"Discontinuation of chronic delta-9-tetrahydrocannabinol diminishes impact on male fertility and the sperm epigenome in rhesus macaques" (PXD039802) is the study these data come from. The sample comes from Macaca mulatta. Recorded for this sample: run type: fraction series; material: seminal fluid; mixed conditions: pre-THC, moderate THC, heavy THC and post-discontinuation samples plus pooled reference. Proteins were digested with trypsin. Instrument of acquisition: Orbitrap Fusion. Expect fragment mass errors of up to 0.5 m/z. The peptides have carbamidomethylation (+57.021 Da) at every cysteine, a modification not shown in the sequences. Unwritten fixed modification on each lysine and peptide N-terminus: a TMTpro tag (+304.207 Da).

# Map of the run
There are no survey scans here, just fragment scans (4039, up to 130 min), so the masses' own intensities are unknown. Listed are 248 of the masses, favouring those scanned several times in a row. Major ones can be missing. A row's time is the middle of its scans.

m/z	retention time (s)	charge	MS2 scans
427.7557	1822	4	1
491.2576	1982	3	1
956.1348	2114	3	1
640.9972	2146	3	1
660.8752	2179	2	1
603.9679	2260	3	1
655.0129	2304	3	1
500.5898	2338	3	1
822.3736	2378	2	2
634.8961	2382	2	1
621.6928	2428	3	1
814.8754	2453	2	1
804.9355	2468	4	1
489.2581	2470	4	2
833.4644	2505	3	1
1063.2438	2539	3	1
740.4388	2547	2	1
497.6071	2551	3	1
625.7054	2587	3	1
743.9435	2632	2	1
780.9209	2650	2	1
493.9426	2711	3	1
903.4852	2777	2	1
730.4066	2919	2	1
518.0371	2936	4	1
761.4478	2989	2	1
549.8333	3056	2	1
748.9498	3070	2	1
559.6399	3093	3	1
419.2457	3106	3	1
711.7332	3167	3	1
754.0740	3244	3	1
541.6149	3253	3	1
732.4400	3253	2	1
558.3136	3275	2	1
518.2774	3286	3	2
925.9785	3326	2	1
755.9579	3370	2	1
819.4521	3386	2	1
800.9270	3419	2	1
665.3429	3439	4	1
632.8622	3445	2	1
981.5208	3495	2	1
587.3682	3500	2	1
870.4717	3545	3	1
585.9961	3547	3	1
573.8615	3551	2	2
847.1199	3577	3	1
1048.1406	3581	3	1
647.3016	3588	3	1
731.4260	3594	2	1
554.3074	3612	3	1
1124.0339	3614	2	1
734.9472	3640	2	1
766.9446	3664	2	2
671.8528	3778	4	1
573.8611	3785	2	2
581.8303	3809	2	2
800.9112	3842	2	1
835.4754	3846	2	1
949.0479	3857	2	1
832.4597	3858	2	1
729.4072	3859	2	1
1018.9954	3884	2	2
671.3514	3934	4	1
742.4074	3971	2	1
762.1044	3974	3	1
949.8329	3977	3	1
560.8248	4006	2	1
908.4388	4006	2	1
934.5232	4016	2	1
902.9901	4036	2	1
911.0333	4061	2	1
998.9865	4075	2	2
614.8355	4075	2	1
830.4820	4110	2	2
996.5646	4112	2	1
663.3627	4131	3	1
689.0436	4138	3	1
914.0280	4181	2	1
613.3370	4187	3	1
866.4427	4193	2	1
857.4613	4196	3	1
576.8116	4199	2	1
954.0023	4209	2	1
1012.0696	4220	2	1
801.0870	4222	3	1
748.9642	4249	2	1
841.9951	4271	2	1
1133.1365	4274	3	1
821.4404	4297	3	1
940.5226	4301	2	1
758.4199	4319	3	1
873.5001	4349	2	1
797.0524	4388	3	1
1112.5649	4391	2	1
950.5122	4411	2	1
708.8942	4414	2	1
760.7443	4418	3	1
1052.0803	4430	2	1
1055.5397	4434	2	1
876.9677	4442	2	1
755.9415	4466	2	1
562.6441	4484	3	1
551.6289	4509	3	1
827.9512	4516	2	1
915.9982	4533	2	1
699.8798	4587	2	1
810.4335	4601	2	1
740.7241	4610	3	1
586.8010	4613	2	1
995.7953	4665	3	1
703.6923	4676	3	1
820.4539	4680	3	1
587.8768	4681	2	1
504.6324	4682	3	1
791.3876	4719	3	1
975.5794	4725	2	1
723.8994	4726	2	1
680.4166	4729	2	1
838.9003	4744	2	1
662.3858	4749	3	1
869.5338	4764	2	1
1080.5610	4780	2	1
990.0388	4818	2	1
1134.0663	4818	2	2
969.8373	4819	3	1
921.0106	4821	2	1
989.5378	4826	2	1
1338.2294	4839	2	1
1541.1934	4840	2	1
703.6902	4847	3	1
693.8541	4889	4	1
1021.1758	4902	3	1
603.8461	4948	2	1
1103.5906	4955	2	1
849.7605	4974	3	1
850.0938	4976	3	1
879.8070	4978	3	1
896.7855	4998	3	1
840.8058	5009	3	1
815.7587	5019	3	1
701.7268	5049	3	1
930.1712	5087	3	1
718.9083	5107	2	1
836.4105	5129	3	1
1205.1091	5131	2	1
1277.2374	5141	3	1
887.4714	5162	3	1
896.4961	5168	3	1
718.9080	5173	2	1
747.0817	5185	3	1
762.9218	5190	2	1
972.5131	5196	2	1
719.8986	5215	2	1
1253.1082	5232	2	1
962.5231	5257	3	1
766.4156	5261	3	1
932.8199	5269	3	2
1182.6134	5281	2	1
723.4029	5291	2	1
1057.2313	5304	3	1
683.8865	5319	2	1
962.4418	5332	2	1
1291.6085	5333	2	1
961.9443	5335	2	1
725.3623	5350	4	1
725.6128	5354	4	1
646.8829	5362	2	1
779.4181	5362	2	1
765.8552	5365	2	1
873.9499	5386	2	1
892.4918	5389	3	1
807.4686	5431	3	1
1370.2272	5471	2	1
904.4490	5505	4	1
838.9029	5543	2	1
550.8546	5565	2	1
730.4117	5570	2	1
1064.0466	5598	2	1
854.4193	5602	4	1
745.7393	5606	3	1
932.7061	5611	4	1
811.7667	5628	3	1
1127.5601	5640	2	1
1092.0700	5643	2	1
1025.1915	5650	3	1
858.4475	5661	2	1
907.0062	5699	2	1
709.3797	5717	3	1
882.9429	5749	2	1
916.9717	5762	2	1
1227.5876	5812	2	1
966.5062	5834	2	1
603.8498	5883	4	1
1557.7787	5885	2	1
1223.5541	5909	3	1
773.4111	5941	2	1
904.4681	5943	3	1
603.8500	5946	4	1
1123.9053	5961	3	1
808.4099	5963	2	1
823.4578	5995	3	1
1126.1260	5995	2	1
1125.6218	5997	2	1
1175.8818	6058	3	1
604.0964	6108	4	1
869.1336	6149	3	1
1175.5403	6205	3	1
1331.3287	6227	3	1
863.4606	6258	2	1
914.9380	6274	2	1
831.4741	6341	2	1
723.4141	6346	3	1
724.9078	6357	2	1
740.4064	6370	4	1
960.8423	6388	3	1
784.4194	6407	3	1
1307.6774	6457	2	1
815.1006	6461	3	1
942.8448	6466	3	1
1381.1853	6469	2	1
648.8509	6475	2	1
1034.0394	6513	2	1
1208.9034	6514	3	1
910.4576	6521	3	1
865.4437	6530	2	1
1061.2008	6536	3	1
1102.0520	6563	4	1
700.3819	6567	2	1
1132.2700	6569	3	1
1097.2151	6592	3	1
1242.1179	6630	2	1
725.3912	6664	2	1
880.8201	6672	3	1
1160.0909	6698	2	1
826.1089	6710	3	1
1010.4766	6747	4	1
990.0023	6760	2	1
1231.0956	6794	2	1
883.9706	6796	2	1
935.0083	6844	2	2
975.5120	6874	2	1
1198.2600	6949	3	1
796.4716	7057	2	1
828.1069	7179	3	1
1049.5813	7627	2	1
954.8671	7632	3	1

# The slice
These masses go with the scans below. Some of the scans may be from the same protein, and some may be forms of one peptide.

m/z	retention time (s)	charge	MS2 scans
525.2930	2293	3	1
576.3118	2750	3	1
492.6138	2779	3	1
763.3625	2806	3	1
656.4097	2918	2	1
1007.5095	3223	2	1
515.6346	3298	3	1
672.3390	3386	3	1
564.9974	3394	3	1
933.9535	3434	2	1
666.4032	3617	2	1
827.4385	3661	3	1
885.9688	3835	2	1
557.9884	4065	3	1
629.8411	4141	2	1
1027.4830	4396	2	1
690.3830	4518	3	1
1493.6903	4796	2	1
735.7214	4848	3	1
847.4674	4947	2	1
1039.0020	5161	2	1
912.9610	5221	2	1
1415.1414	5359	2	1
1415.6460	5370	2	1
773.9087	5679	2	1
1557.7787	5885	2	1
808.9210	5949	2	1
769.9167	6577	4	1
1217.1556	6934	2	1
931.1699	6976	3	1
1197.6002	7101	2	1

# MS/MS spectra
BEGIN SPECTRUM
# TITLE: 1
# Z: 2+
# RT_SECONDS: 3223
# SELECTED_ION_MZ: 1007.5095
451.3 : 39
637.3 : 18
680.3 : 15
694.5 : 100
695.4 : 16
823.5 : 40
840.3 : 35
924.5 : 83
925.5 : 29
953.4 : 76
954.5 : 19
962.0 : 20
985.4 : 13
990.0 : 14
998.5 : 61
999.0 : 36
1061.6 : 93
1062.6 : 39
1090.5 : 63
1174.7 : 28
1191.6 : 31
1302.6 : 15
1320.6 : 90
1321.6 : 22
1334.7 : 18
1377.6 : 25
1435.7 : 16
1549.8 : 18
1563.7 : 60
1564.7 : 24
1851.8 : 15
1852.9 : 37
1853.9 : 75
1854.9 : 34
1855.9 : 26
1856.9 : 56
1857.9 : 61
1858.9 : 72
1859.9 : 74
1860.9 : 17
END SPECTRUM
Best candidate: CNTCIHTEGWK (confidence 99%)
Fragment matches: y1 at 451.3 | y2 at 637.3 | b3 at 680.3 | y3 at 694.5 | y3 iso1 at 695.4 | y4 at 823.5 | b4 at 840.3 | y5 at 924.5 | y5 iso1 at 925.5 | b5 at 953.4 | b5 iso1 at 954.5 | prec-H2O^2+ at 998.5 | y6 at 1061.6 | y6 iso1 at 1062.6 | b6 at 1090.5 | y7 at 1174.7 | b7 at 1191.6 | b8-H2O at 1302.6 | b8 at 1320.6 | b8 iso1 at 1321.6 | y8 at 1334.7 | b9 at 1377.6 | y9 at 1435.7 | y10 at 1549.8 | b10 at 1563.7 | b10 iso1 at 1564.7

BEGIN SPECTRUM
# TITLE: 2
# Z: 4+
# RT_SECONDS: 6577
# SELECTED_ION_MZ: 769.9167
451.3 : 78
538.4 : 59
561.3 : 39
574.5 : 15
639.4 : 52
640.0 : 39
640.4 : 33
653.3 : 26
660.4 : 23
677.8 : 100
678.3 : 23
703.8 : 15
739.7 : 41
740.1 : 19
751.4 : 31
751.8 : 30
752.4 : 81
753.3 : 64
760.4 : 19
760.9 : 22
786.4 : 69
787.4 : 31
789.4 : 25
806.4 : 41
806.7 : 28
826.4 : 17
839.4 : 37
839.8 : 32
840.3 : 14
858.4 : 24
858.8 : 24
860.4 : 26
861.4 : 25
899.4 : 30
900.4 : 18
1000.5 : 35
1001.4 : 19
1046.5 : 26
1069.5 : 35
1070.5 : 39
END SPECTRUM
Best candidate: ERGPEEEHLGILGPVIWAEVGDTIR (confidence 90%)
Fragment matches: y5 at 561.3 | y6 at 660.4 | y12^2+ at 678.3 | b17^3+ at 740.1 | y7 at 789.4 | b19^3+ at 806.7 | b21^3+ at 858.8 | y8 at 860.4 | y9 at 1046.5

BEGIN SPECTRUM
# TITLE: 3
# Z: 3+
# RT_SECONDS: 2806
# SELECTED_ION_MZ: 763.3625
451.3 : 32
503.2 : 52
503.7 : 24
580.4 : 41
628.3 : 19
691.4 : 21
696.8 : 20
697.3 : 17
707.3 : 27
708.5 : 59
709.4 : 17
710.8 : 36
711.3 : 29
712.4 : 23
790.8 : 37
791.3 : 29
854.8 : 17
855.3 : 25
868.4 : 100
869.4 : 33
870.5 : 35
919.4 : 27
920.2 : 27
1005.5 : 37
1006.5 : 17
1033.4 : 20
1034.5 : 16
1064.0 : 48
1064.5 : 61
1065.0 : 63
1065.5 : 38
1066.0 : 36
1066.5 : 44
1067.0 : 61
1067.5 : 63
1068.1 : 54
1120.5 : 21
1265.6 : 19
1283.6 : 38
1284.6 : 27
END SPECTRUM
Best candidate: GCGQYYSYHCQEK (confidence 99%)
Fragment matches: y1 at 451.3 | y2 at 580.4 | y7^2+ at 628.3 | y3-NH3 at 691.4 | b4 at 707.3 | y3 at 708.5 | y3 iso1 at 709.4 | b9^2+ at 710.8 | b10^2+ at 790.8 | b11^2+ at 854.8 | y4 at 868.4 | y4 iso1 at 869.4 | b5 at 870.5 | b12^2+ at 919.4 | y5 at 1005.5 | y5 iso1 at 1006.5 | b6 at 1033.4 | b6 iso1 at 1034.5 | b7 at 1120.5 | b8-H2O at 1265.6 | b8 at 1283.6 | b8 iso1 at 1284.6

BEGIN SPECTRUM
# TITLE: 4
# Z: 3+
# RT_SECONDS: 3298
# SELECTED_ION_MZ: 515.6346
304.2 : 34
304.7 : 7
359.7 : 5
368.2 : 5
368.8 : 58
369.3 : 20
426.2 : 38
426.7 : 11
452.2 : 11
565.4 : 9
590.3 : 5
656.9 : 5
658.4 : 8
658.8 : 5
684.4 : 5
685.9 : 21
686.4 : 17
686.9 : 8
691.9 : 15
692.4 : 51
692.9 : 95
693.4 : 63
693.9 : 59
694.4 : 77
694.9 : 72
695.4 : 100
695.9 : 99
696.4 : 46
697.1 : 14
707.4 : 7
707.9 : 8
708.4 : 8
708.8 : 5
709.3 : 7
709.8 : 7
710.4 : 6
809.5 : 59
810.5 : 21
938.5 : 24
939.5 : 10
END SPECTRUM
Best candidate: FLEDEKR (confidence 99%)
Fragment matches: y2^2+ at 304.2 | y3^2+ at 368.8 | y4^2+ at 426.2 | b1 at 452.2 | b2 at 565.4 | y2-NH3 at 590.3 | b6^2+ at 685.9 | b3 at 694.4 | b4 at 809.5 | b4 iso1 at 810.5 | b5 at 938.5 | b5 iso1 at 939.5

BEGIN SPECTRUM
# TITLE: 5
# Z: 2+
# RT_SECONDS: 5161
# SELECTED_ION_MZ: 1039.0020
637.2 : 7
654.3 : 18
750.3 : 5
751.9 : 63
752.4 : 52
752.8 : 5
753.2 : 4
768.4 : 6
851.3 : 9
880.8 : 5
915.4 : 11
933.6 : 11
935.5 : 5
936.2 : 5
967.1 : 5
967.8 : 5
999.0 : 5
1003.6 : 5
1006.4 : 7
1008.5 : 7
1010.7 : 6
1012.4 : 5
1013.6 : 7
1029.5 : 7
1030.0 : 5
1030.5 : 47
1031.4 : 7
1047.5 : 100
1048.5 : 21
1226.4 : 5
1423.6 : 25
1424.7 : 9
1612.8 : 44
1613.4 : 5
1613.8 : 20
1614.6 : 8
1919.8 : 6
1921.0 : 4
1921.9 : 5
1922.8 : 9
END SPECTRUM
Best candidate: SFDNFDPVTLSSCQR (confidence 99%)
Fragment matches: y5 at 637.2 | b3 at 654.3 | b4 at 768.4 | y7 at 851.3 | b5 at 915.4 | b6-H2O at 1012.4 | y9-H2O at 1029.5 | prec-H2O^2+ at 1030.0 | y9 at 1047.5 | y9 iso1 at 1048.5 | b8 at 1226.4 | y12 at 1423.6 | y12 iso1 at 1424.7

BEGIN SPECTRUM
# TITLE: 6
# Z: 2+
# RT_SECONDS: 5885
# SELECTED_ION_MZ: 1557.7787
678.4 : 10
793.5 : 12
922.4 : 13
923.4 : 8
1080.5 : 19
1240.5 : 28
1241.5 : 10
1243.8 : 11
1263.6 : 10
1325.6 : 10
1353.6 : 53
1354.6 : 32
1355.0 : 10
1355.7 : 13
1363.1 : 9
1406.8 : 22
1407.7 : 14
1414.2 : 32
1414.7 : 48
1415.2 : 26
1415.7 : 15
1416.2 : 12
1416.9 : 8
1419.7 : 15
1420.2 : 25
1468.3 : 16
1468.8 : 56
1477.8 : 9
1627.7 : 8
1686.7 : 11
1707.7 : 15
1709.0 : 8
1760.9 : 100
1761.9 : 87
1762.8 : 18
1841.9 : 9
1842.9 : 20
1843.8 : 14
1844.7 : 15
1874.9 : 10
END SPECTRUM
Best candidate: SGAGTEDSACIPWAYYSTVDQVK isolated at M+1 (confidence 90%)
Fragment matches: y3 or b5 at 678.4 | y4 at 793.5 | b7 at 922.4 | b7 iso1 at 923.4 | b9 or y7 at 1080.5 | b10 at 1240.5 | b10 iso1 at 1241.5 | y8 at 1243.8 | a11 at 1325.6 | b11 at 1353.6 | b11 iso1 at 1354.6 | y9 at 1406.8 | y9 iso1 at 1407.7 | y10 at 1477.8 | b14 at 1707.7 | y12 at 1760.9 | y12 iso1 at 1761.9

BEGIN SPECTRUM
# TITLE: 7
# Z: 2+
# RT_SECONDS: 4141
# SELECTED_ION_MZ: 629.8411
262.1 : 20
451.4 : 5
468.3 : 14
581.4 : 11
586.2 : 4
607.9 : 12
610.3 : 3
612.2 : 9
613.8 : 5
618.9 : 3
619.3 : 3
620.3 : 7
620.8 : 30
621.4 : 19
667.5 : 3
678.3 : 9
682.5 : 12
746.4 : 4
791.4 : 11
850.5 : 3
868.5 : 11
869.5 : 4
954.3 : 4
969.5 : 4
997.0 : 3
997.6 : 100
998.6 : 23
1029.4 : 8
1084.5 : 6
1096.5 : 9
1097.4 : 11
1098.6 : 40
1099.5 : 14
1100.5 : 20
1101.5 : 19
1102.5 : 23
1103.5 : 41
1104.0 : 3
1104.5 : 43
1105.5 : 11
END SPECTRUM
Best candidate: YLTWESR (confidence 99%)
Fragment matches: y2 at 262.1 | b1 at 468.3 | b2 at 581.4 | prec-H2O^2+ at 620.8 | y5 at 678.3 | b3 at 682.5 | y6 at 791.4 | b4-H2O at 850.5 | b4 at 868.5 | b4 iso1 at 869.5 | a5 at 969.5 | b5 at 997.6 | b5 iso1 at 998.6 | b6 at 1084.5

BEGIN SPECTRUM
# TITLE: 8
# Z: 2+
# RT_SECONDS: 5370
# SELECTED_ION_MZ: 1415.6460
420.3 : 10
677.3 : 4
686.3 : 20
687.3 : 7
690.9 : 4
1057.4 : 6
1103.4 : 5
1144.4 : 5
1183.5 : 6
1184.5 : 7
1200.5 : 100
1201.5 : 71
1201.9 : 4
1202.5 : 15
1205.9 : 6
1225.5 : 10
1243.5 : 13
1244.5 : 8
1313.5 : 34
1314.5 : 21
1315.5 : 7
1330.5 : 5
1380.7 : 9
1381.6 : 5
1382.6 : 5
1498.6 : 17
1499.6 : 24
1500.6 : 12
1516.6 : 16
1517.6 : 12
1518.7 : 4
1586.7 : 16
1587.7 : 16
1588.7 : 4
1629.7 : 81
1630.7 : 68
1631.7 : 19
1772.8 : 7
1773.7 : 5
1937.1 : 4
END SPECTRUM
Best candidate: DPCGCYSVSSVLPGCAEPWNNR isolated at M+1 (confidence 75%); or DPCGCYSVSSVLPGCAEPWNN(+0.98)R (confidence 5%); or DPCGCYSVSSVLPGCAEPWN(+0.98)NR (confidence 5%)
Fragment matches for the leading candidate: b1 at 420.3 | b3 at 677.3 | y5 at 686.3 | y5 iso1 at 687.3 | b6 at 1057.4 | y9 at 1103.4 | b7 at 1144.4 | y10-NH3 at 1183.5 | y10 at 1200.5 | y10 iso1 at 1201.5 | y21^2+ at 1205.9 | b8-H2O at 1225.5 | b8 at 1243.5 | b8 iso1 at 1244.5 | y11 at 1313.5 | y11 iso1 at 1314.5 | b9 at 1330.5 | b11-H2O at 1498.6 | y13 at 1499.6 | y13 iso1 at 1500.6 | b11 at 1516.6 | b11 iso1 at 1517.6 | y14 at 1586.7 | y14 iso1 at 1587.7 | b12 at 1629.7 | b12 iso1 at 1630.7 | y16 at 1772.8 | y16 iso1 at 1773.7

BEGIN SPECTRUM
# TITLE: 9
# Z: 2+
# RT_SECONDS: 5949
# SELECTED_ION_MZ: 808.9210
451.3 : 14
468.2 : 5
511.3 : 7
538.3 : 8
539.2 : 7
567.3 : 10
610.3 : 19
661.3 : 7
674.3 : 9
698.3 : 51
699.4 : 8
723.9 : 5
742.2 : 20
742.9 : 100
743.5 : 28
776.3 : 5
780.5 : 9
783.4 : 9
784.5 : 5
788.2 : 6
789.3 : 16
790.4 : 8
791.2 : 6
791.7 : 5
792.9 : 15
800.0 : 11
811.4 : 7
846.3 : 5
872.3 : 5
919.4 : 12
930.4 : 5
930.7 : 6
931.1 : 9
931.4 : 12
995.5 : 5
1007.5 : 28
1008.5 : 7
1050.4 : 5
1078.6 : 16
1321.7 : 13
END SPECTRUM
Best candidate: YVMLPVADQYN (confidence 99%)
Fragment matches: b1 at 468.2 | b2 at 567.3 | y5 at 610.3 | b3 at 698.3 | b3 iso1 at 699.4 | a4 at 783.4 | y7-NH3 at 789.3 | y7-NH3 iso1 at 790.4 | prec-H2O^2+ at 800.0 | b4 at 811.4 | y8 at 919.4 | b6 at 1007.5 | b6 iso1 at 1008.5 | y9 at 1050.4 | b7 at 1078.6 | b9 at 1321.7

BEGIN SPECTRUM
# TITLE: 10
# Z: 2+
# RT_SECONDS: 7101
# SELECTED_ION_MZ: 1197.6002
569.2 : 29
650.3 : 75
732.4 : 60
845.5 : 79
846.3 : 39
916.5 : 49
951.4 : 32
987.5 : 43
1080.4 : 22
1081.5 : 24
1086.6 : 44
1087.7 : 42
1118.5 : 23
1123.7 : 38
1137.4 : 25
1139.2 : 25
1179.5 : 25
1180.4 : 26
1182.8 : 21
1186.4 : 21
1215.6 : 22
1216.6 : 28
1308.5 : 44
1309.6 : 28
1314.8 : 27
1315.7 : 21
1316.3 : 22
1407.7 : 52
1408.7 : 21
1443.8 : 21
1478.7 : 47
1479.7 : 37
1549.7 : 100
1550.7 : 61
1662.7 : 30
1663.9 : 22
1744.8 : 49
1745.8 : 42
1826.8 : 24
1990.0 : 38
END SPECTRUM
Best candidate: TYYIAAVEVEWDYSPQR (confidence 99%)
Fragment matches: b2 at 569.2 | y5 at 650.3 | b3 at 732.4 | b4 at 845.5 | b4 iso1 at 846.3 | b5 at 916.5 | y7 at 951.4 | b6 at 987.5 | y8 at 1080.4 | b7 at 1086.6 | y9 at 1179.5 | b8 at 1215.6 | y10 at 1308.5 | y10 iso1 at 1309.6 | b9 at 1314.8 | b9 iso1 at 1315.7 | y11 at 1407.7 | y11 iso1 at 1408.7 | b10 at 1443.8 | y12 at 1478.7 | y12 iso1 at 1479.7 | y13 at 1549.7 | y13 iso1 at 1550.7 | y14 at 1662.7 | y14 iso1 at 1663.9 | b12 at 1744.8 | b12 iso1 at 1745.8

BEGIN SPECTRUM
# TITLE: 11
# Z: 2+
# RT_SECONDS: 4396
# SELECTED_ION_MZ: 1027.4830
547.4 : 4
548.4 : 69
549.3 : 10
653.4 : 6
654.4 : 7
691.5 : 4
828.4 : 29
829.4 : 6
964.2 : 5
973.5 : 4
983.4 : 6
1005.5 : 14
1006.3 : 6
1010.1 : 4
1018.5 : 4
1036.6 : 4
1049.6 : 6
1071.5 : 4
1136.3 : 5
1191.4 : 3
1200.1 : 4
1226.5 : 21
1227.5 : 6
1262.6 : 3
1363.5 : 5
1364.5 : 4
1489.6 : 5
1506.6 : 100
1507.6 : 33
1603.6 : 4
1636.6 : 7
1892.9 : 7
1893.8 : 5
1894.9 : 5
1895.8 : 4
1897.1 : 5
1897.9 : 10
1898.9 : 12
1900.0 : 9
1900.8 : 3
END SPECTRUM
Best candidate: FNFDGGECCDPK (confidence 90%)
Fragment matches: y2 at 548.4 | b4 at 828.4 | b4 iso1 at 829.4 | y5 at 983.4 | prec-H2O^2+ at 1018.5 | b7 at 1071.5 | y8 at 1226.5 | y8 iso1 at 1227.5 | a9 at 1363.5 | b10-NH3 at 1489.6 | b10 at 1506.6 | b10 iso1 at 1507.6 | b11 at 1603.6

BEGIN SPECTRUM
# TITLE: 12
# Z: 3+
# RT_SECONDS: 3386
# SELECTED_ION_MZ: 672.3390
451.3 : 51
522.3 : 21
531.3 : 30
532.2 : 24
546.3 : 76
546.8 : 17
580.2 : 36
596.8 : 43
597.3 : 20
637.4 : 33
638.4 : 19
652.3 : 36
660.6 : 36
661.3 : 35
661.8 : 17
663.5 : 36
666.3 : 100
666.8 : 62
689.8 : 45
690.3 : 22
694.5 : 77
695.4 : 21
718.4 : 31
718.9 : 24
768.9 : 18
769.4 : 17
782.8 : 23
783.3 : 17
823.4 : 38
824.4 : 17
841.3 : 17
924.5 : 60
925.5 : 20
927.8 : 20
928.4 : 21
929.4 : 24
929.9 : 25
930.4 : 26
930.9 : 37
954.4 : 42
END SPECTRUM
Compared with scan 1, this peptide measures about 0.99 Da heavier. The peaks in common include scan 1's y1, y2, y3, y4 and y5.
Best candidate: CN(+0.98)TCIHTEGWK (confidence 98%)
Fragment matches: y1 at 451.3 | y6^2+ at 531.3 | b6^2+ at 546.3 | b2 at 580.2 | b7^2+ at 596.8 | y2 at 637.4 | b8^2+ at 661.3 | prec-H2O^3+ at 666.3 | b9^2+ at 689.8 | y3 at 694.5 | y3 iso1 at 695.4 | y9^2+ at 718.4 | b10^2+ at 782.8 | y4 at 823.4 | y4 iso1 at 824.4 | b4 at 841.3 | y5 at 924.5 | y5 iso1 at 925.5 | b5 at 954.4

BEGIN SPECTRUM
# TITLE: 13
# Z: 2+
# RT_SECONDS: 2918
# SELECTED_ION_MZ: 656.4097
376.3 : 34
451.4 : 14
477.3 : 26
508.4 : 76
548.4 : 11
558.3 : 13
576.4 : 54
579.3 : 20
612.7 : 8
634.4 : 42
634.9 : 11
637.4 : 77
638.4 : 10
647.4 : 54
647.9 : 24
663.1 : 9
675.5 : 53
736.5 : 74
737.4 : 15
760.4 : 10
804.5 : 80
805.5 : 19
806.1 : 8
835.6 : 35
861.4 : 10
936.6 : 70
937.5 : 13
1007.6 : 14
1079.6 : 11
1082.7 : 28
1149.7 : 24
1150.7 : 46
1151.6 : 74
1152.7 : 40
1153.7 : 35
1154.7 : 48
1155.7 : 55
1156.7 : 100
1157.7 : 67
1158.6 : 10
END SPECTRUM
Best candidate: ATVVEGK (confidence 99%)
Fragment matches: b1 at 376.3 | y1 at 451.4 | b2 at 477.3 | y2 at 508.4 | a3 at 548.4 | b3-H2O at 558.3 | b3 at 576.4 | y3 at 637.4 | y3 iso1 at 638.4 | prec-H2O^2+ at 647.4 | b4 at 675.5 | y4 at 736.5 | y4 iso1 at 737.4 | b5 at 804.5 | b5 iso1 at 805.5 | y5 at 835.6 | b6 at 861.4 | y6 at 936.6 | y6 iso1 at 937.5

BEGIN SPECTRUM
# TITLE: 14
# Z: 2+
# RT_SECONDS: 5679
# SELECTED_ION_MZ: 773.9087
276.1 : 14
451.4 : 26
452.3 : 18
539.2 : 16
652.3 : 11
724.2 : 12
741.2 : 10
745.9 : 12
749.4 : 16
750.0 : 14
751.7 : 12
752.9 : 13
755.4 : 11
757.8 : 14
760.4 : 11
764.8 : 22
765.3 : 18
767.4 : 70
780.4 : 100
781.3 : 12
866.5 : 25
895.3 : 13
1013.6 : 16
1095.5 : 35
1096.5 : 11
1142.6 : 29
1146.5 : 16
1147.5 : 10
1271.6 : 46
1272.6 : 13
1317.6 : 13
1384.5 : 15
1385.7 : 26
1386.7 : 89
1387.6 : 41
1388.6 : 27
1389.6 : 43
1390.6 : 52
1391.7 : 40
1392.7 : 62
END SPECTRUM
Best candidate: FSIDVFEETR (confidence 99%)
Fragment matches: y2 at 276.1 | b1 at 452.3 | b2 at 539.2 | b3 at 652.3 | b4-H2O at 749.4 | prec-H2O^2+ at 764.8 | b4 at 767.4 | y6 at 780.4 | y6 iso1 at 781.3 | b5 at 866.5 | y7 at 895.3 | b6 at 1013.6 | y9 at 1095.5 | y9 iso1 at 1096.5 | b7 at 1142.6 | b8 at 1271.6 | b8 iso1 at 1272.6

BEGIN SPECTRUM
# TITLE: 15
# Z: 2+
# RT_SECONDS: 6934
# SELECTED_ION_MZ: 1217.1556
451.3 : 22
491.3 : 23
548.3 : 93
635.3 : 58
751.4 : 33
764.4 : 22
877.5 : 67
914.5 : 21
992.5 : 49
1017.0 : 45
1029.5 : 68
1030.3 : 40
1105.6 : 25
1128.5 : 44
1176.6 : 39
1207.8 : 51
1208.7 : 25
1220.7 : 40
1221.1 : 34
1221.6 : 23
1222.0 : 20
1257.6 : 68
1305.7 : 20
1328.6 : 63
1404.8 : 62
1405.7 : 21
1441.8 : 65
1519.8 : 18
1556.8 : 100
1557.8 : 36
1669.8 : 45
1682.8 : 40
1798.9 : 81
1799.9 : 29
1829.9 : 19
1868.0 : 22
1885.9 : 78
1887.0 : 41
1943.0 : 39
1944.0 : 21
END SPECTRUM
Best candidate: ADLFYDVEALDLESPK (confidence 99%)
Fragment matches: y1 at 451.3 | b2 at 491.3 | y2 at 548.3 | y3 at 635.3 | b4 at 751.4 | y4 at 764.4 | y5 at 877.5 | b5 at 914.5 | y6 at 992.5 | b6 at 1029.5 | b6 iso1 at 1030.3 | y7 at 1105.6 | b7 at 1128.5 | y8 at 1176.6 | prec-H2O^2+ at 1207.8 | b8 at 1257.6 | y9 at 1305.7 | b9 at 1328.6 | y10 at 1404.8 | y10 iso1 at 1405.7 | b10 at 1441.8 | y11 at 1519.8 | b11 at 1556.8 | b11 iso1 at 1557.8 | b12 at 1669.8 | y12 at 1682.8 | b13 at 1798.9 | b13 iso1 at 1799.9 | y13 at 1829.9 | b14-H2O at 1868.0 | b14 at 1885.9 | b14 iso1 at 1887.0 | y14 at 1943.0 | y14 iso1 at 1944.0

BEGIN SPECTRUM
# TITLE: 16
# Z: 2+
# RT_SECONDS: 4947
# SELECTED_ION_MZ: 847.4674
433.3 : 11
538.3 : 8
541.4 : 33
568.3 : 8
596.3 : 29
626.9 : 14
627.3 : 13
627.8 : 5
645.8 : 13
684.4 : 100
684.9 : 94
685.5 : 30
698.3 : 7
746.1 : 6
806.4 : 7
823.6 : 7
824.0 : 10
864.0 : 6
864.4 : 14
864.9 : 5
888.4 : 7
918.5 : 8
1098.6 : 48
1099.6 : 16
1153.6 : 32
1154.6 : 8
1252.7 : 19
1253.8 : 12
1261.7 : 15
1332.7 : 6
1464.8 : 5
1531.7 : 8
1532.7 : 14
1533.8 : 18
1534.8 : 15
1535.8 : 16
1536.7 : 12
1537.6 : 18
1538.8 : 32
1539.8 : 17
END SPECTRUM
Best candidate: GAYPLSMEPIGVR (confidence 90%)
Fragment matches: b2 at 433.3 | y5 at 541.4 | a3 at 568.3 | b3 at 596.3 | b5 at 806.4 | y8 at 888.4 | y10 at 1098.6 | y10 iso1 at 1099.6 | b8 at 1153.6 | b8 iso1 at 1154.6 | y11 at 1261.7 | y12 at 1332.7

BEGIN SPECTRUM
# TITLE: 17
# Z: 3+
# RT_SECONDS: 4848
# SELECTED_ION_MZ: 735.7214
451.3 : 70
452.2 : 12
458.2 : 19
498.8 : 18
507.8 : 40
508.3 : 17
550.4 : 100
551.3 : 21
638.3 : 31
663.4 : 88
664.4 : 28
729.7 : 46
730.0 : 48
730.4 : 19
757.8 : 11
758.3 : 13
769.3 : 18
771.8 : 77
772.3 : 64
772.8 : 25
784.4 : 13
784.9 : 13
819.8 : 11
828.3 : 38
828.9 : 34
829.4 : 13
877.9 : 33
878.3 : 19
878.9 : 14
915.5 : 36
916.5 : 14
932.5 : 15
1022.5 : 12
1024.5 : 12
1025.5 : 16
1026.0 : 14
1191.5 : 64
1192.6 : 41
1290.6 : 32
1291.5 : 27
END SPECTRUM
Best candidate: AFDMYSGDVN(+0.98)HLVK (confidence 90%)
Fragment matches: y1 at 451.3 | y1 iso1 at 452.2 | y5^2+ at 458.2 | y6^2+ at 507.8 | y2 at 550.4 | y2 iso1 at 551.3 | b3 at 638.3 | y3 at 663.4 | y3 iso1 at 664.4 | prec-H2O^3+ at 730.0 | b4 at 769.3 | b11^2+ at 771.8 | y11^2+ at 784.9 | b12-NH3^2+ or b12-H2O^2+ at 819.8 | b12^2+ at 828.3 | b13^2+ at 877.9 | y5 at 915.5 | y5 iso1 at 916.5 | b5 at 932.5 | b8 at 1191.5 | b8 iso1 at 1192.6 | b9 at 1290.6 | b9 iso1 at 1291.5

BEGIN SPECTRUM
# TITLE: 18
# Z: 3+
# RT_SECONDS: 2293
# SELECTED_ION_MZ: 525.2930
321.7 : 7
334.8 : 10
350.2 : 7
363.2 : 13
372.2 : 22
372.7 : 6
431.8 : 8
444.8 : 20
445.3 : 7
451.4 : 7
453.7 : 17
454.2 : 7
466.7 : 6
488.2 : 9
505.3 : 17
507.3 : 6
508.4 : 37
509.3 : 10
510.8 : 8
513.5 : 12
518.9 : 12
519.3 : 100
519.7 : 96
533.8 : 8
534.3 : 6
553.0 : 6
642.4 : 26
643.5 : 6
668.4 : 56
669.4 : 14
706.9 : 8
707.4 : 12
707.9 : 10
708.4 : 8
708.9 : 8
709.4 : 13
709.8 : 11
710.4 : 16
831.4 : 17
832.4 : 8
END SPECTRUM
Best candidate: TVHTYCGK (confidence 99%)
Fragment matches: b3^2+ at 321.7 | y3^2+ at 334.8 | b4-H2O^2+ at 363.2 | b4^2+ at 372.2 | b5-H2O^2+ at 444.8 | y1 at 451.4 | b5^2+ at 453.7 | y5^2+ at 466.7 | b2 at 505.3 | y2 at 508.4 | y2 iso1 at 509.3 | prec-H2O^3+ at 519.3 | b6^2+ at 533.8 | b3 at 642.4 | b3 iso1 at 643.5 | y3 at 668.4 | y3 iso1 at 669.4 | y4 at 831.4 | y4 iso1 at 832.4

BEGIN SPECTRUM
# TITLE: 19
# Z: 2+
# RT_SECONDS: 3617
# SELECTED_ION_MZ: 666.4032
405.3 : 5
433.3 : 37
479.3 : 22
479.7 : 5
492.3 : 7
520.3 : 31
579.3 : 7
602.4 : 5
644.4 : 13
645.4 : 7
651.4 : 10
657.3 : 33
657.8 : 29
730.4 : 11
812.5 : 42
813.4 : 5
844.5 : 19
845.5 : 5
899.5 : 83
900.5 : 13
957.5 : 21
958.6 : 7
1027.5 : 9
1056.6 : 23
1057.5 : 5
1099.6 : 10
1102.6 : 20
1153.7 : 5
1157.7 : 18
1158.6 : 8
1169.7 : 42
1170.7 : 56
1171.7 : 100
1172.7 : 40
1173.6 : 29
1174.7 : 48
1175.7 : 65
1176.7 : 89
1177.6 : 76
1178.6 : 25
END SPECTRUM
Best candidate: QSPINIVTR (confidence 99%)
Fragment matches: a1 at 405.3 | b1 at 433.3 | a2 at 492.3 | b2 at 520.3 | y5 at 602.4 | prec-H2O^2+ at 657.3 | b4 at 730.4 | y7 at 812.5 | y7 iso1 at 813.4 | b5 at 844.5 | b5 iso1 at 845.5 | y8 at 899.5 | y8 iso1 at 900.5 | b6 at 957.5 | b6 iso1 at 958.6 | b7 at 1056.6 | b7 iso1 at 1057.5 | b8 at 1157.7 | b8 iso1 at 1158.6

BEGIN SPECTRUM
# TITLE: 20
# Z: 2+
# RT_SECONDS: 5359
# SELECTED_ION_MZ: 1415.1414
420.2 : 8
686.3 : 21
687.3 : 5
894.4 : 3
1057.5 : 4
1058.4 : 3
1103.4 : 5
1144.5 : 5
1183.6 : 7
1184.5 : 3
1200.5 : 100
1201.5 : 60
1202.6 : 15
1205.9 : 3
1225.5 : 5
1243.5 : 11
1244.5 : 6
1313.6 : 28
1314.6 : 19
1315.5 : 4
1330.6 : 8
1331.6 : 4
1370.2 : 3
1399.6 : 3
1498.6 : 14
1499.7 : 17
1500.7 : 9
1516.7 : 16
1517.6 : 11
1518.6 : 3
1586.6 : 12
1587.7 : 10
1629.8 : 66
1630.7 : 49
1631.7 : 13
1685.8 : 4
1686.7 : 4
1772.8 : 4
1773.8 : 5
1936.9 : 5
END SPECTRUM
Best candidate: DPCGCYSVSSVLPGCAEPWNNR (confidence 90%)
Fragment matches: b1 at 420.2 | y5 at 686.3 | y5 iso1 at 687.3 | b5 at 894.4 | b6 at 1057.5 | b6 iso1 at 1058.4 | y9 at 1103.4 | b7 at 1144.5 | y10-NH3 at 1183.6 | y10-NH3 iso1 at 1184.5 | y10 at 1200.5 | y10 iso1 at 1201.5 | b8-H2O at 1225.5 | b8 at 1243.5 | b8 iso1 at 1244.5 | y11 at 1313.6 | y11 iso1 at 1314.6 | b9 at 1330.6 | b9 iso1 at 1331.6 | b10-H2O at 1399.6 | b11-H2O at 1498.6 | y13 at 1499.7 | y13 iso1 at 1500.7 | b11 at 1516.7 | b11 iso1 at 1517.6 | y14 at 1586.6 | y14 iso1 at 1587.7 | b12 at 1629.8 | b12 iso1 at 1630.7 | y15 at 1685.8 | y15 iso1 at 1686.7 | y16 at 1772.8 | y16 iso1 at 1773.8

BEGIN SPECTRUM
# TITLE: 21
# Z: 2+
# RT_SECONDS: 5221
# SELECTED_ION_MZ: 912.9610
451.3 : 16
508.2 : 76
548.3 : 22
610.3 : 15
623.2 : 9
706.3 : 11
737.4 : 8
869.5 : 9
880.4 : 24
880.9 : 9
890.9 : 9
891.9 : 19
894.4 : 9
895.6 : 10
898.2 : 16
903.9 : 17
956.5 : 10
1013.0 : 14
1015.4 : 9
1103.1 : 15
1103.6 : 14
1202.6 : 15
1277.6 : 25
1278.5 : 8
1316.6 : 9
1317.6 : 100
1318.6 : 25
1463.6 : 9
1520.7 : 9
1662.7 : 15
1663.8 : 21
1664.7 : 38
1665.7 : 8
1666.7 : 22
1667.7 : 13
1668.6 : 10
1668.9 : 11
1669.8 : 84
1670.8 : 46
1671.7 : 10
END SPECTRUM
Best candidate: GGEGTSYFVDFSVR (confidence 99%)
Fragment matches: y4 at 508.2 | b3 at 548.3 | y5 at 623.2 | b5 at 706.3 | y7 at 869.5 | prec-H2O^2+ at 903.9 | b7 at 956.5 | b8 at 1103.6 | b9 at 1202.6 | y11 at 1277.6 | y11 iso1 at 1278.5 | b10 at 1317.6 | b10 iso1 at 1318.6 | y13 at 1463.6

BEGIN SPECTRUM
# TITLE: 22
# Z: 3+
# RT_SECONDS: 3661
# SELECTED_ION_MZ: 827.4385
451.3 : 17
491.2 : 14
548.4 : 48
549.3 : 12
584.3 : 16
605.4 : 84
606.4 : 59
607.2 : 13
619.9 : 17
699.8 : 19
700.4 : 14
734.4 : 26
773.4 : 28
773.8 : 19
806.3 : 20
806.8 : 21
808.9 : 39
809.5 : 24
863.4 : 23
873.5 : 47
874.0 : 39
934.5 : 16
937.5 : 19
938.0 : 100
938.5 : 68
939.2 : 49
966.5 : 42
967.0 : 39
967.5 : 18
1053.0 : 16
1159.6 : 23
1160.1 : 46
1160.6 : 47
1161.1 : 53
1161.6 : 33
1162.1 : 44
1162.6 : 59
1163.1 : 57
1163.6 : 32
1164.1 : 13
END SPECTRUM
Best candidate: none found

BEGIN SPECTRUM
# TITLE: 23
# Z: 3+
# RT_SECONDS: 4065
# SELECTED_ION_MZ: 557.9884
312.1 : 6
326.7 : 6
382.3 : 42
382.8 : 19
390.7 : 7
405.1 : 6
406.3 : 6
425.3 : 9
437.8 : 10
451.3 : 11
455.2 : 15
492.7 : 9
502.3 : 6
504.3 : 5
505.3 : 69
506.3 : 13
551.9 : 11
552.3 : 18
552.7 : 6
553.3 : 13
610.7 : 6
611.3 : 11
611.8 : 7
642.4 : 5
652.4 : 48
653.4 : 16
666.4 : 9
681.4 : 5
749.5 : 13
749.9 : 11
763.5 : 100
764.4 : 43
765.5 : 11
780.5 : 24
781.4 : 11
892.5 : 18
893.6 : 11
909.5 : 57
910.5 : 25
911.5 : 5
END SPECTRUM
Best candidate: TVFQEPIQLHR (confidence 99%)
Fragment matches: y2 at 312.1 | b3^2+ at 326.7 | y6^2+ at 382.3 | b4^2+ at 390.7 | b1 at 406.3 | y3 at 425.3 | y7-H2O^2+ at 437.8 | b5^2+ at 455.2 | b2 at 505.3 | b2 iso1 at 506.3 | prec-H2O^3+ at 552.3 | y4 at 553.3 | b3 at 652.4 | b3 iso1 at 653.4 | y5 at 666.4 | b10^2+ at 749.5 | y6 at 763.5 | y6 iso1 at 764.4 | b4 at 780.5 | b4 iso1 at 781.4 | y7 at 892.5 | y7 iso1 at 893.6 | b5 at 909.5 | b5 iso1 at 910.5

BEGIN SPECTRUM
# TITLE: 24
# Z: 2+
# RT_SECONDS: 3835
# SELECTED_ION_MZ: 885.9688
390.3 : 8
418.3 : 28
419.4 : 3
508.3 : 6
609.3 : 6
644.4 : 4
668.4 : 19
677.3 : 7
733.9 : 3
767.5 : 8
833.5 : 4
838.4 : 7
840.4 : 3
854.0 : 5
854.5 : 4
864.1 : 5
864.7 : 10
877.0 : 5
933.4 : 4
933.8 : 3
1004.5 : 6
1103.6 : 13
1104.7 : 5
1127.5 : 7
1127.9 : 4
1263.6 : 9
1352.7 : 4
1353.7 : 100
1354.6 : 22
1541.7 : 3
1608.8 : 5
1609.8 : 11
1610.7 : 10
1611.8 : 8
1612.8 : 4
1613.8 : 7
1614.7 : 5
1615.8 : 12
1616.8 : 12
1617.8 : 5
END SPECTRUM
Best candidate: LPECEAVCGK (confidence 99%)
Fragment matches: a1 at 390.3 | b1 at 418.3 | b1 iso1 at 419.4 | y2 at 508.3 | b3 at 644.4 | y3 at 668.4 | y9^2+ at 677.3 | y4 at 767.5 | y5 at 838.4 | prec-H2O^2+ at 877.0 | b5 at 933.4 | b6 at 1004.5 | b7 at 1103.6 | b7 iso1 at 1104.7 | y7 at 1127.5 | b8 at 1263.6 | y9 at 1353.7 | y9 iso1 at 1354.6

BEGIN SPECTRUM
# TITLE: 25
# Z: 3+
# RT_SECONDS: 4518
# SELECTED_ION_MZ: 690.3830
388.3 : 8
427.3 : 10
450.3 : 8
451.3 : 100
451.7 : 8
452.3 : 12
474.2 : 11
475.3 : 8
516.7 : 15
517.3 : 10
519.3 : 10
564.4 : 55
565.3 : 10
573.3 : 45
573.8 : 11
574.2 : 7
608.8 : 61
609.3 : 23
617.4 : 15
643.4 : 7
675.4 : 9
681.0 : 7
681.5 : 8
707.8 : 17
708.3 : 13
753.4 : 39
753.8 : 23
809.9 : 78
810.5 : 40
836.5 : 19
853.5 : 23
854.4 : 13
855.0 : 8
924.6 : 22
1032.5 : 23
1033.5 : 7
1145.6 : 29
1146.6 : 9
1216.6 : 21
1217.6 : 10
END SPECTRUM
Best candidate: AVCNSPVIACELK (confidence 99%)
Fragment matches: y4^2+ at 427.3 | y1 at 451.3 | b7^2+ at 516.7 | y6^2+ at 519.3 | y2 at 564.4 | y2 iso1 at 565.3 | b8^2+ at 573.3 | b9^2+ at 608.8 | y8^2+ or b3-H2O at 617.4 | y3-H2O at 675.4 | b11^2+ at 753.4 | b12^2+ at 809.9 | b5 or y4-NH3 at 836.5 | y4 at 853.5 | y4 iso1 at 854.4 | y5 at 924.6 | b7 at 1032.5 | b7 iso1 at 1033.5 | b8 at 1145.6 | b8 iso1 at 1146.6 | b9 at 1216.6 | b9 iso1 at 1217.6

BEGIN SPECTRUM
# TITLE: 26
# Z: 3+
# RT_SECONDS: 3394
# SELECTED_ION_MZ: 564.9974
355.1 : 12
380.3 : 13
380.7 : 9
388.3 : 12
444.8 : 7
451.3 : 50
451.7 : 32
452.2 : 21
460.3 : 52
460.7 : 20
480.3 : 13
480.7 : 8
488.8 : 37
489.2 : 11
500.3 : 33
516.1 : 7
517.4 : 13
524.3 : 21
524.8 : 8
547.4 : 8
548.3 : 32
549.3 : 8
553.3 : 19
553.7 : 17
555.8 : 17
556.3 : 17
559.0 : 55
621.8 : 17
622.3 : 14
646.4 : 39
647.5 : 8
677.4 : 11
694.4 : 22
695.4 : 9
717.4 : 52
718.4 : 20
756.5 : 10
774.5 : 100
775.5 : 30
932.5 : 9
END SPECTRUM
Best candidate: LVEAGPQENK (confidence 99%)
Fragment matches: y1 at 451.3 | y5^2+ at 460.3 | y6^2+ at 488.8 | b7^2+ at 500.3 | b2 at 517.4 | y7^2+ at 524.3 | y2-H2O at 547.4 | y2-NH3 at 548.3 | y2-NH3 iso1 at 549.3 | b8-H2O^2+ at 555.8 | prec-H2O^3+ at 559.0 | b9^2+ at 621.8 | b3 at 646.4 | b3 iso1 at 647.5 | y3-NH3 at 677.4 | y3 at 694.4 | y3 iso1 at 695.4 | b4 at 717.4 | b4 iso1 at 718.4 | b5-H2O at 756.5 | b5 at 774.5 | b5 iso1 at 775.5

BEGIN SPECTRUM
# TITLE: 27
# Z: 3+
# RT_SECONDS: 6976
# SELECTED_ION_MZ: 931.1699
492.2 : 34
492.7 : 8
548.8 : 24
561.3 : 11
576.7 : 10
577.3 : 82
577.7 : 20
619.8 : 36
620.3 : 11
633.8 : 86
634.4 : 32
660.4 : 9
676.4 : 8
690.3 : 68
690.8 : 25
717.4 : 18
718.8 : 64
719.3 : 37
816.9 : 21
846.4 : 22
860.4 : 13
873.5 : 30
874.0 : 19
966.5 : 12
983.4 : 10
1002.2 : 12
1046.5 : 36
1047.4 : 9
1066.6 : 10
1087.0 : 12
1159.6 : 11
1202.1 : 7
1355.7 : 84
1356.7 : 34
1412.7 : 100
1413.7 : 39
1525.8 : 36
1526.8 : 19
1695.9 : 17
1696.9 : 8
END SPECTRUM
Relative to scan 2, the neutral mass is about 285.15 Da lighter. Shared peaks include that scan's y5, y6, y8 and y9.
Best candidate: GPEEEHLGILGPVIWAEVGDTIR (confidence 99%)
Fragment matches: b6^2+ at 492.2 | b7^2+ at 548.8 | y5 at 561.3 | b8^2+ at 577.3 | b9^2+ at 633.8 | y6 at 660.4 | b10^2+ at 690.3 | b4 at 717.4 | b11^2+ at 718.8 | b13^2+ at 816.9 | b5 at 846.4 | y8 at 860.4 | b14^2+ at 873.5 | b15^2+ at 966.5 | b6 at 983.4 | b16^2+ at 1002.2 | y9 at 1046.5 | y9 iso1 at 1047.4 | b17^2+ at 1066.6 | y10 at 1159.6 | b20^2+ at 1202.1 | y12 at 1355.7 | y12 iso1 at 1356.7 | y13 at 1412.7 | y13 iso1 at 1413.7 | y14 at 1525.8 | y14 iso1 at 1526.8 | y16 at 1695.9 | y16 iso1 at 1696.9

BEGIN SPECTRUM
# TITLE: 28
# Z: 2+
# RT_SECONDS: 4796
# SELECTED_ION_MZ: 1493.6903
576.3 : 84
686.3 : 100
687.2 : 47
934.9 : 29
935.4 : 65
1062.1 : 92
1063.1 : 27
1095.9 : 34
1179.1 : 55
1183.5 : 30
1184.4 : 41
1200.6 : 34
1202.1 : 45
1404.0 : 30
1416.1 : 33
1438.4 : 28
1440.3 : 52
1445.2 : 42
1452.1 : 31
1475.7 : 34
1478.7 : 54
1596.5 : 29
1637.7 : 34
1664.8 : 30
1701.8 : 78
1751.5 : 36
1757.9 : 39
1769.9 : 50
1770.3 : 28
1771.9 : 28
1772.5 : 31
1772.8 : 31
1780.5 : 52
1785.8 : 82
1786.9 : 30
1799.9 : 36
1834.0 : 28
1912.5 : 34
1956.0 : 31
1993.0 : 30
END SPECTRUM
Best candidate: RDPCGCYSVSSVLPGCAEPWNNR isolated at M+1 (confidence 60%); or other (confidence 40%)
Fragment matches: b2 at 576.3 | y5 at 686.3 | y5 iso1 at 687.2 | y10 at 1200.6 | y16 at 1772.8 | b13 at 1785.8 | b13 iso1 at 1786.9

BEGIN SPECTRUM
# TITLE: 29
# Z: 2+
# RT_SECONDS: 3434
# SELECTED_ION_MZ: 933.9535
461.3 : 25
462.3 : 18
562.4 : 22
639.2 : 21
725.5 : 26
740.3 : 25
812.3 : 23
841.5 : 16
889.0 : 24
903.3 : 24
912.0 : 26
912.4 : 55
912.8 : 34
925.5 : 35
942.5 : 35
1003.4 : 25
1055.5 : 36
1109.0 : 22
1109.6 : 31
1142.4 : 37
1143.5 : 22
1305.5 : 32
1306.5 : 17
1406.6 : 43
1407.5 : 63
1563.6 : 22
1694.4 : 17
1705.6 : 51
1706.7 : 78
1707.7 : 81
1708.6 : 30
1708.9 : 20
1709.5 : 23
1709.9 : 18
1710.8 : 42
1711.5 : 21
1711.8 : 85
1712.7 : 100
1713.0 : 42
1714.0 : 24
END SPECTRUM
Best candidate: GVTYSLTTTCCSGR (confidence 99%)
Fragment matches: b2 at 461.3 | b3 at 562.4 | y5 at 639.2 | b4 at 725.5 | y6 at 740.3 | b5 at 812.3 | y7 at 841.5 | y8 at 942.5 | y9 at 1055.5 | b8-H2O at 1109.6 | y10 at 1142.4 | y10 iso1 at 1143.5 | y11 at 1305.5 | y11 iso1 at 1306.5 | y12 at 1406.6

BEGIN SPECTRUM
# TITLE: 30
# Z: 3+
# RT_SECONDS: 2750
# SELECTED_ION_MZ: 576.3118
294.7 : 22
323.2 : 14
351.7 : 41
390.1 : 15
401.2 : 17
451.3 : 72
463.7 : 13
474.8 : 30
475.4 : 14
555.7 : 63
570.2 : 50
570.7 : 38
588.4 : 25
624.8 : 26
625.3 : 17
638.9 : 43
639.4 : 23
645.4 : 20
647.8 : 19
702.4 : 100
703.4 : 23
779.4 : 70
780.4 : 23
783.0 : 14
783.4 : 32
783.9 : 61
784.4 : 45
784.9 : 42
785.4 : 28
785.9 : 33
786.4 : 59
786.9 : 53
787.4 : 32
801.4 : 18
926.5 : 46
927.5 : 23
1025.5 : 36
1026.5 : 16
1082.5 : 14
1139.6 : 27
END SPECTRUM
Best candidate: ANCEFVGGHK (confidence 99%)
Fragment matches: y2^2+ at 294.7 | y3^2+ at 323.2 | y5^2+ at 401.2 | y1 at 451.3 | b5^2+ at 463.7 | y6^2+ at 474.8 | y2 at 588.4 | b9^2+ at 638.9 | y3 at 645.4 | y4 at 702.4 | y4 iso1 at 703.4 | b4 at 779.4 | b4 iso1 at 780.4 | y5 at 801.4 | b5 at 926.5 | b5 iso1 at 927.5 | b6 at 1025.5 | b6 iso1 at 1026.5 | b7 at 1082.5 | b8 at 1139.6

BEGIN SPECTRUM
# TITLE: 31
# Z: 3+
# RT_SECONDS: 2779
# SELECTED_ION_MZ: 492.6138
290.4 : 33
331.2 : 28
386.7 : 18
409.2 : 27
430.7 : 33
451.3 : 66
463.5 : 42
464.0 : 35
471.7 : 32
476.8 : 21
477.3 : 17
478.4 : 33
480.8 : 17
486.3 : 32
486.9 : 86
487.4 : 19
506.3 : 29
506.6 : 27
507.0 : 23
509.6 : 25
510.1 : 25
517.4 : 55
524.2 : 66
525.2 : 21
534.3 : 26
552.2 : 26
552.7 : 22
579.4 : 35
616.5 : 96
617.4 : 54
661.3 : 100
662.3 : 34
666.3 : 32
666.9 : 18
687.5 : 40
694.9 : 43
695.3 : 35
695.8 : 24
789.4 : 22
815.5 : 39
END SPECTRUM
Best candidate: VLVAQHDAYR (confidence 99%)
Fragment matches: y5^2+ at 331.2 | y3 at 409.2 | y7^2+ at 430.7 | b6^2+ at 476.8 | prec-H2O^3+ at 486.9 | y4-H2O at 506.3 | b2 at 517.4 | y4 at 524.2 | y4 iso1 at 525.2 | b7^2+ at 534.3 | b3 at 616.5 | y5 at 661.3 | y5 iso1 at 662.3 | b4 at 687.5 | y6 at 789.4 | b5 at 815.5

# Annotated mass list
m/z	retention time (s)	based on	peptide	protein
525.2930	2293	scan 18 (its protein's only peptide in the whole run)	TVHTYCGK	YAF2 (rests on one peptide)
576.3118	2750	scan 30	ANCEFVGGHK	TCN2
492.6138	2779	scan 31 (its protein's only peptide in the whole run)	VLVAQHDAYR	ETFA (rests on one peptide)
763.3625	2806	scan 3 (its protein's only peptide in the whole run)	GCGQYYSYHCQEK	CSNK2B (rests on one peptide)
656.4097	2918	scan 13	ATVVEGK	CLSTN1
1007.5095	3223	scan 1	CNTCIHTEGWK	PATE4
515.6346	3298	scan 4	FLEDEKR	TCN2
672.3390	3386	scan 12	CN(+0.98)TCIHTEGWK	PATE4
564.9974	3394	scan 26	LVEAGPQENK	CA4
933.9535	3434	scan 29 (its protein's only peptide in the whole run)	GVTYSLTTTCCSGR	UPAR/Ly6 domain-containing protein (F7H350) (rests on one peptide)
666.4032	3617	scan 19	QSPINIVTR	CA4
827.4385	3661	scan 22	unknown	-
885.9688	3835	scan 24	LPECEAVCGK	Peptidase S1 domain-containing protein (G7NQN4)
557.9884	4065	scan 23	TVFQEPIQLHR	CA4
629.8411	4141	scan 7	YLTWESR	Ig-like domain-containing protein (H9H2V9)
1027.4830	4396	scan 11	FNFDGGECCDPK	PAPPA
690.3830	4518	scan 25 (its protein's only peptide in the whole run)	AVCNSPVIACELK	RNASE10 (rests on one peptide)
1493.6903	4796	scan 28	RDPCGCYSVSSVLPGCAEPWNNR isolated at M+1 (uncertain)	Ig-like domain-containing protein (H9H2V9), if the peptide is right
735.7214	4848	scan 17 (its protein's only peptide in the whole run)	AFDMYSGDVN(+0.98)HLVK	FAM3D (rests on one peptide)
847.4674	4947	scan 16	GAYPLSMEPIGVR	Ceruloplasmin (F7GFB4)
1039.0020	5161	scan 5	SFDNFDPVTLSSCQR	PAPPA
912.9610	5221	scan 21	GGEGTSYFVDFSVR	HRG
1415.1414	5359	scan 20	DPCGCYSVSSVLPGCAEPWNNR	Ig-like domain-containing protein (H9H2V9)
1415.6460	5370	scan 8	DPCGCYSVSSVLPGCAEPWNNR isolated at M+1 (uncertain)	Ig-like domain-containing protein (H9H2V9)
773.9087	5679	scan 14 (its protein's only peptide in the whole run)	FSIDVFEETR	HGD (rests on one peptide)
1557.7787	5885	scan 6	SGAGTEDSACIPWAYYSTVDQVK isolated at M+1	Ceruloplasmin (F7GFB4)
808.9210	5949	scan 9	YVMLPVADQYN	Peptidase S1 domain-containing protein (G7NQN4)
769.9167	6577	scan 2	ERGPEEEHLGILGPVIWAEVGDTIR	Ceruloplasmin (F7GFB4)
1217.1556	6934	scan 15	ADLFYDVEALDLESPK	HRG
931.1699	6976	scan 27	GPEEEHLGILGPVIWAEVGDTIR	Ceruloplasmin (F7GFB4)
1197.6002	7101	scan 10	TYYIAAVEVEWDYSPQR	Ceruloplasmin (F7GFB4)

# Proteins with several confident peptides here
- Scans 2, 6, 10, 16 and 27: 5 peptides of Ceruloplasmin (CP, F7GFB4). These scans cover residues 438-462, 469-481, 733-749 and 865-887 of its 1090 residues.
- Scans 4 and 30: 2 peptides of Transcobalamin-2 (TCN2, F7G1U8). These scans cover residues 114-123 and 134-140 of its 427 residues.
- Scans 5 and 11: 2 peptides of Pappalysin-1 (PAPPA, F6ZUN7). These scans cover residues 466-477 and 1180-1194 of its 1627 residues.
- Scans 7, 8 and 20: 2 peptides of Ig-like domain-containing protein (H9H2V9). These scans cover residues 178-199 and 276-282 of its 404 residues. Scan 28 may belong here too.
- Scans 9 and 24: 2 peptides of Peptidase S1 domain-containing protein (EGK_12957, G7NQN4). These scans cover residues 123-132 and 279-289 of its 387 residues.
- Scans 15 and 21: 2 peptides of Histidine-rich glycoprotein (HRG, F6ZZL9). These scans cover residues 188-201 and 220-235 of its 525 residues.
- Scans 19, 23 and 26: 3 peptides of Carbonic anhydrase (CA4, F6PNY6). These scans cover residues 159-167, 277-286 and 395-405 of its 471 residues.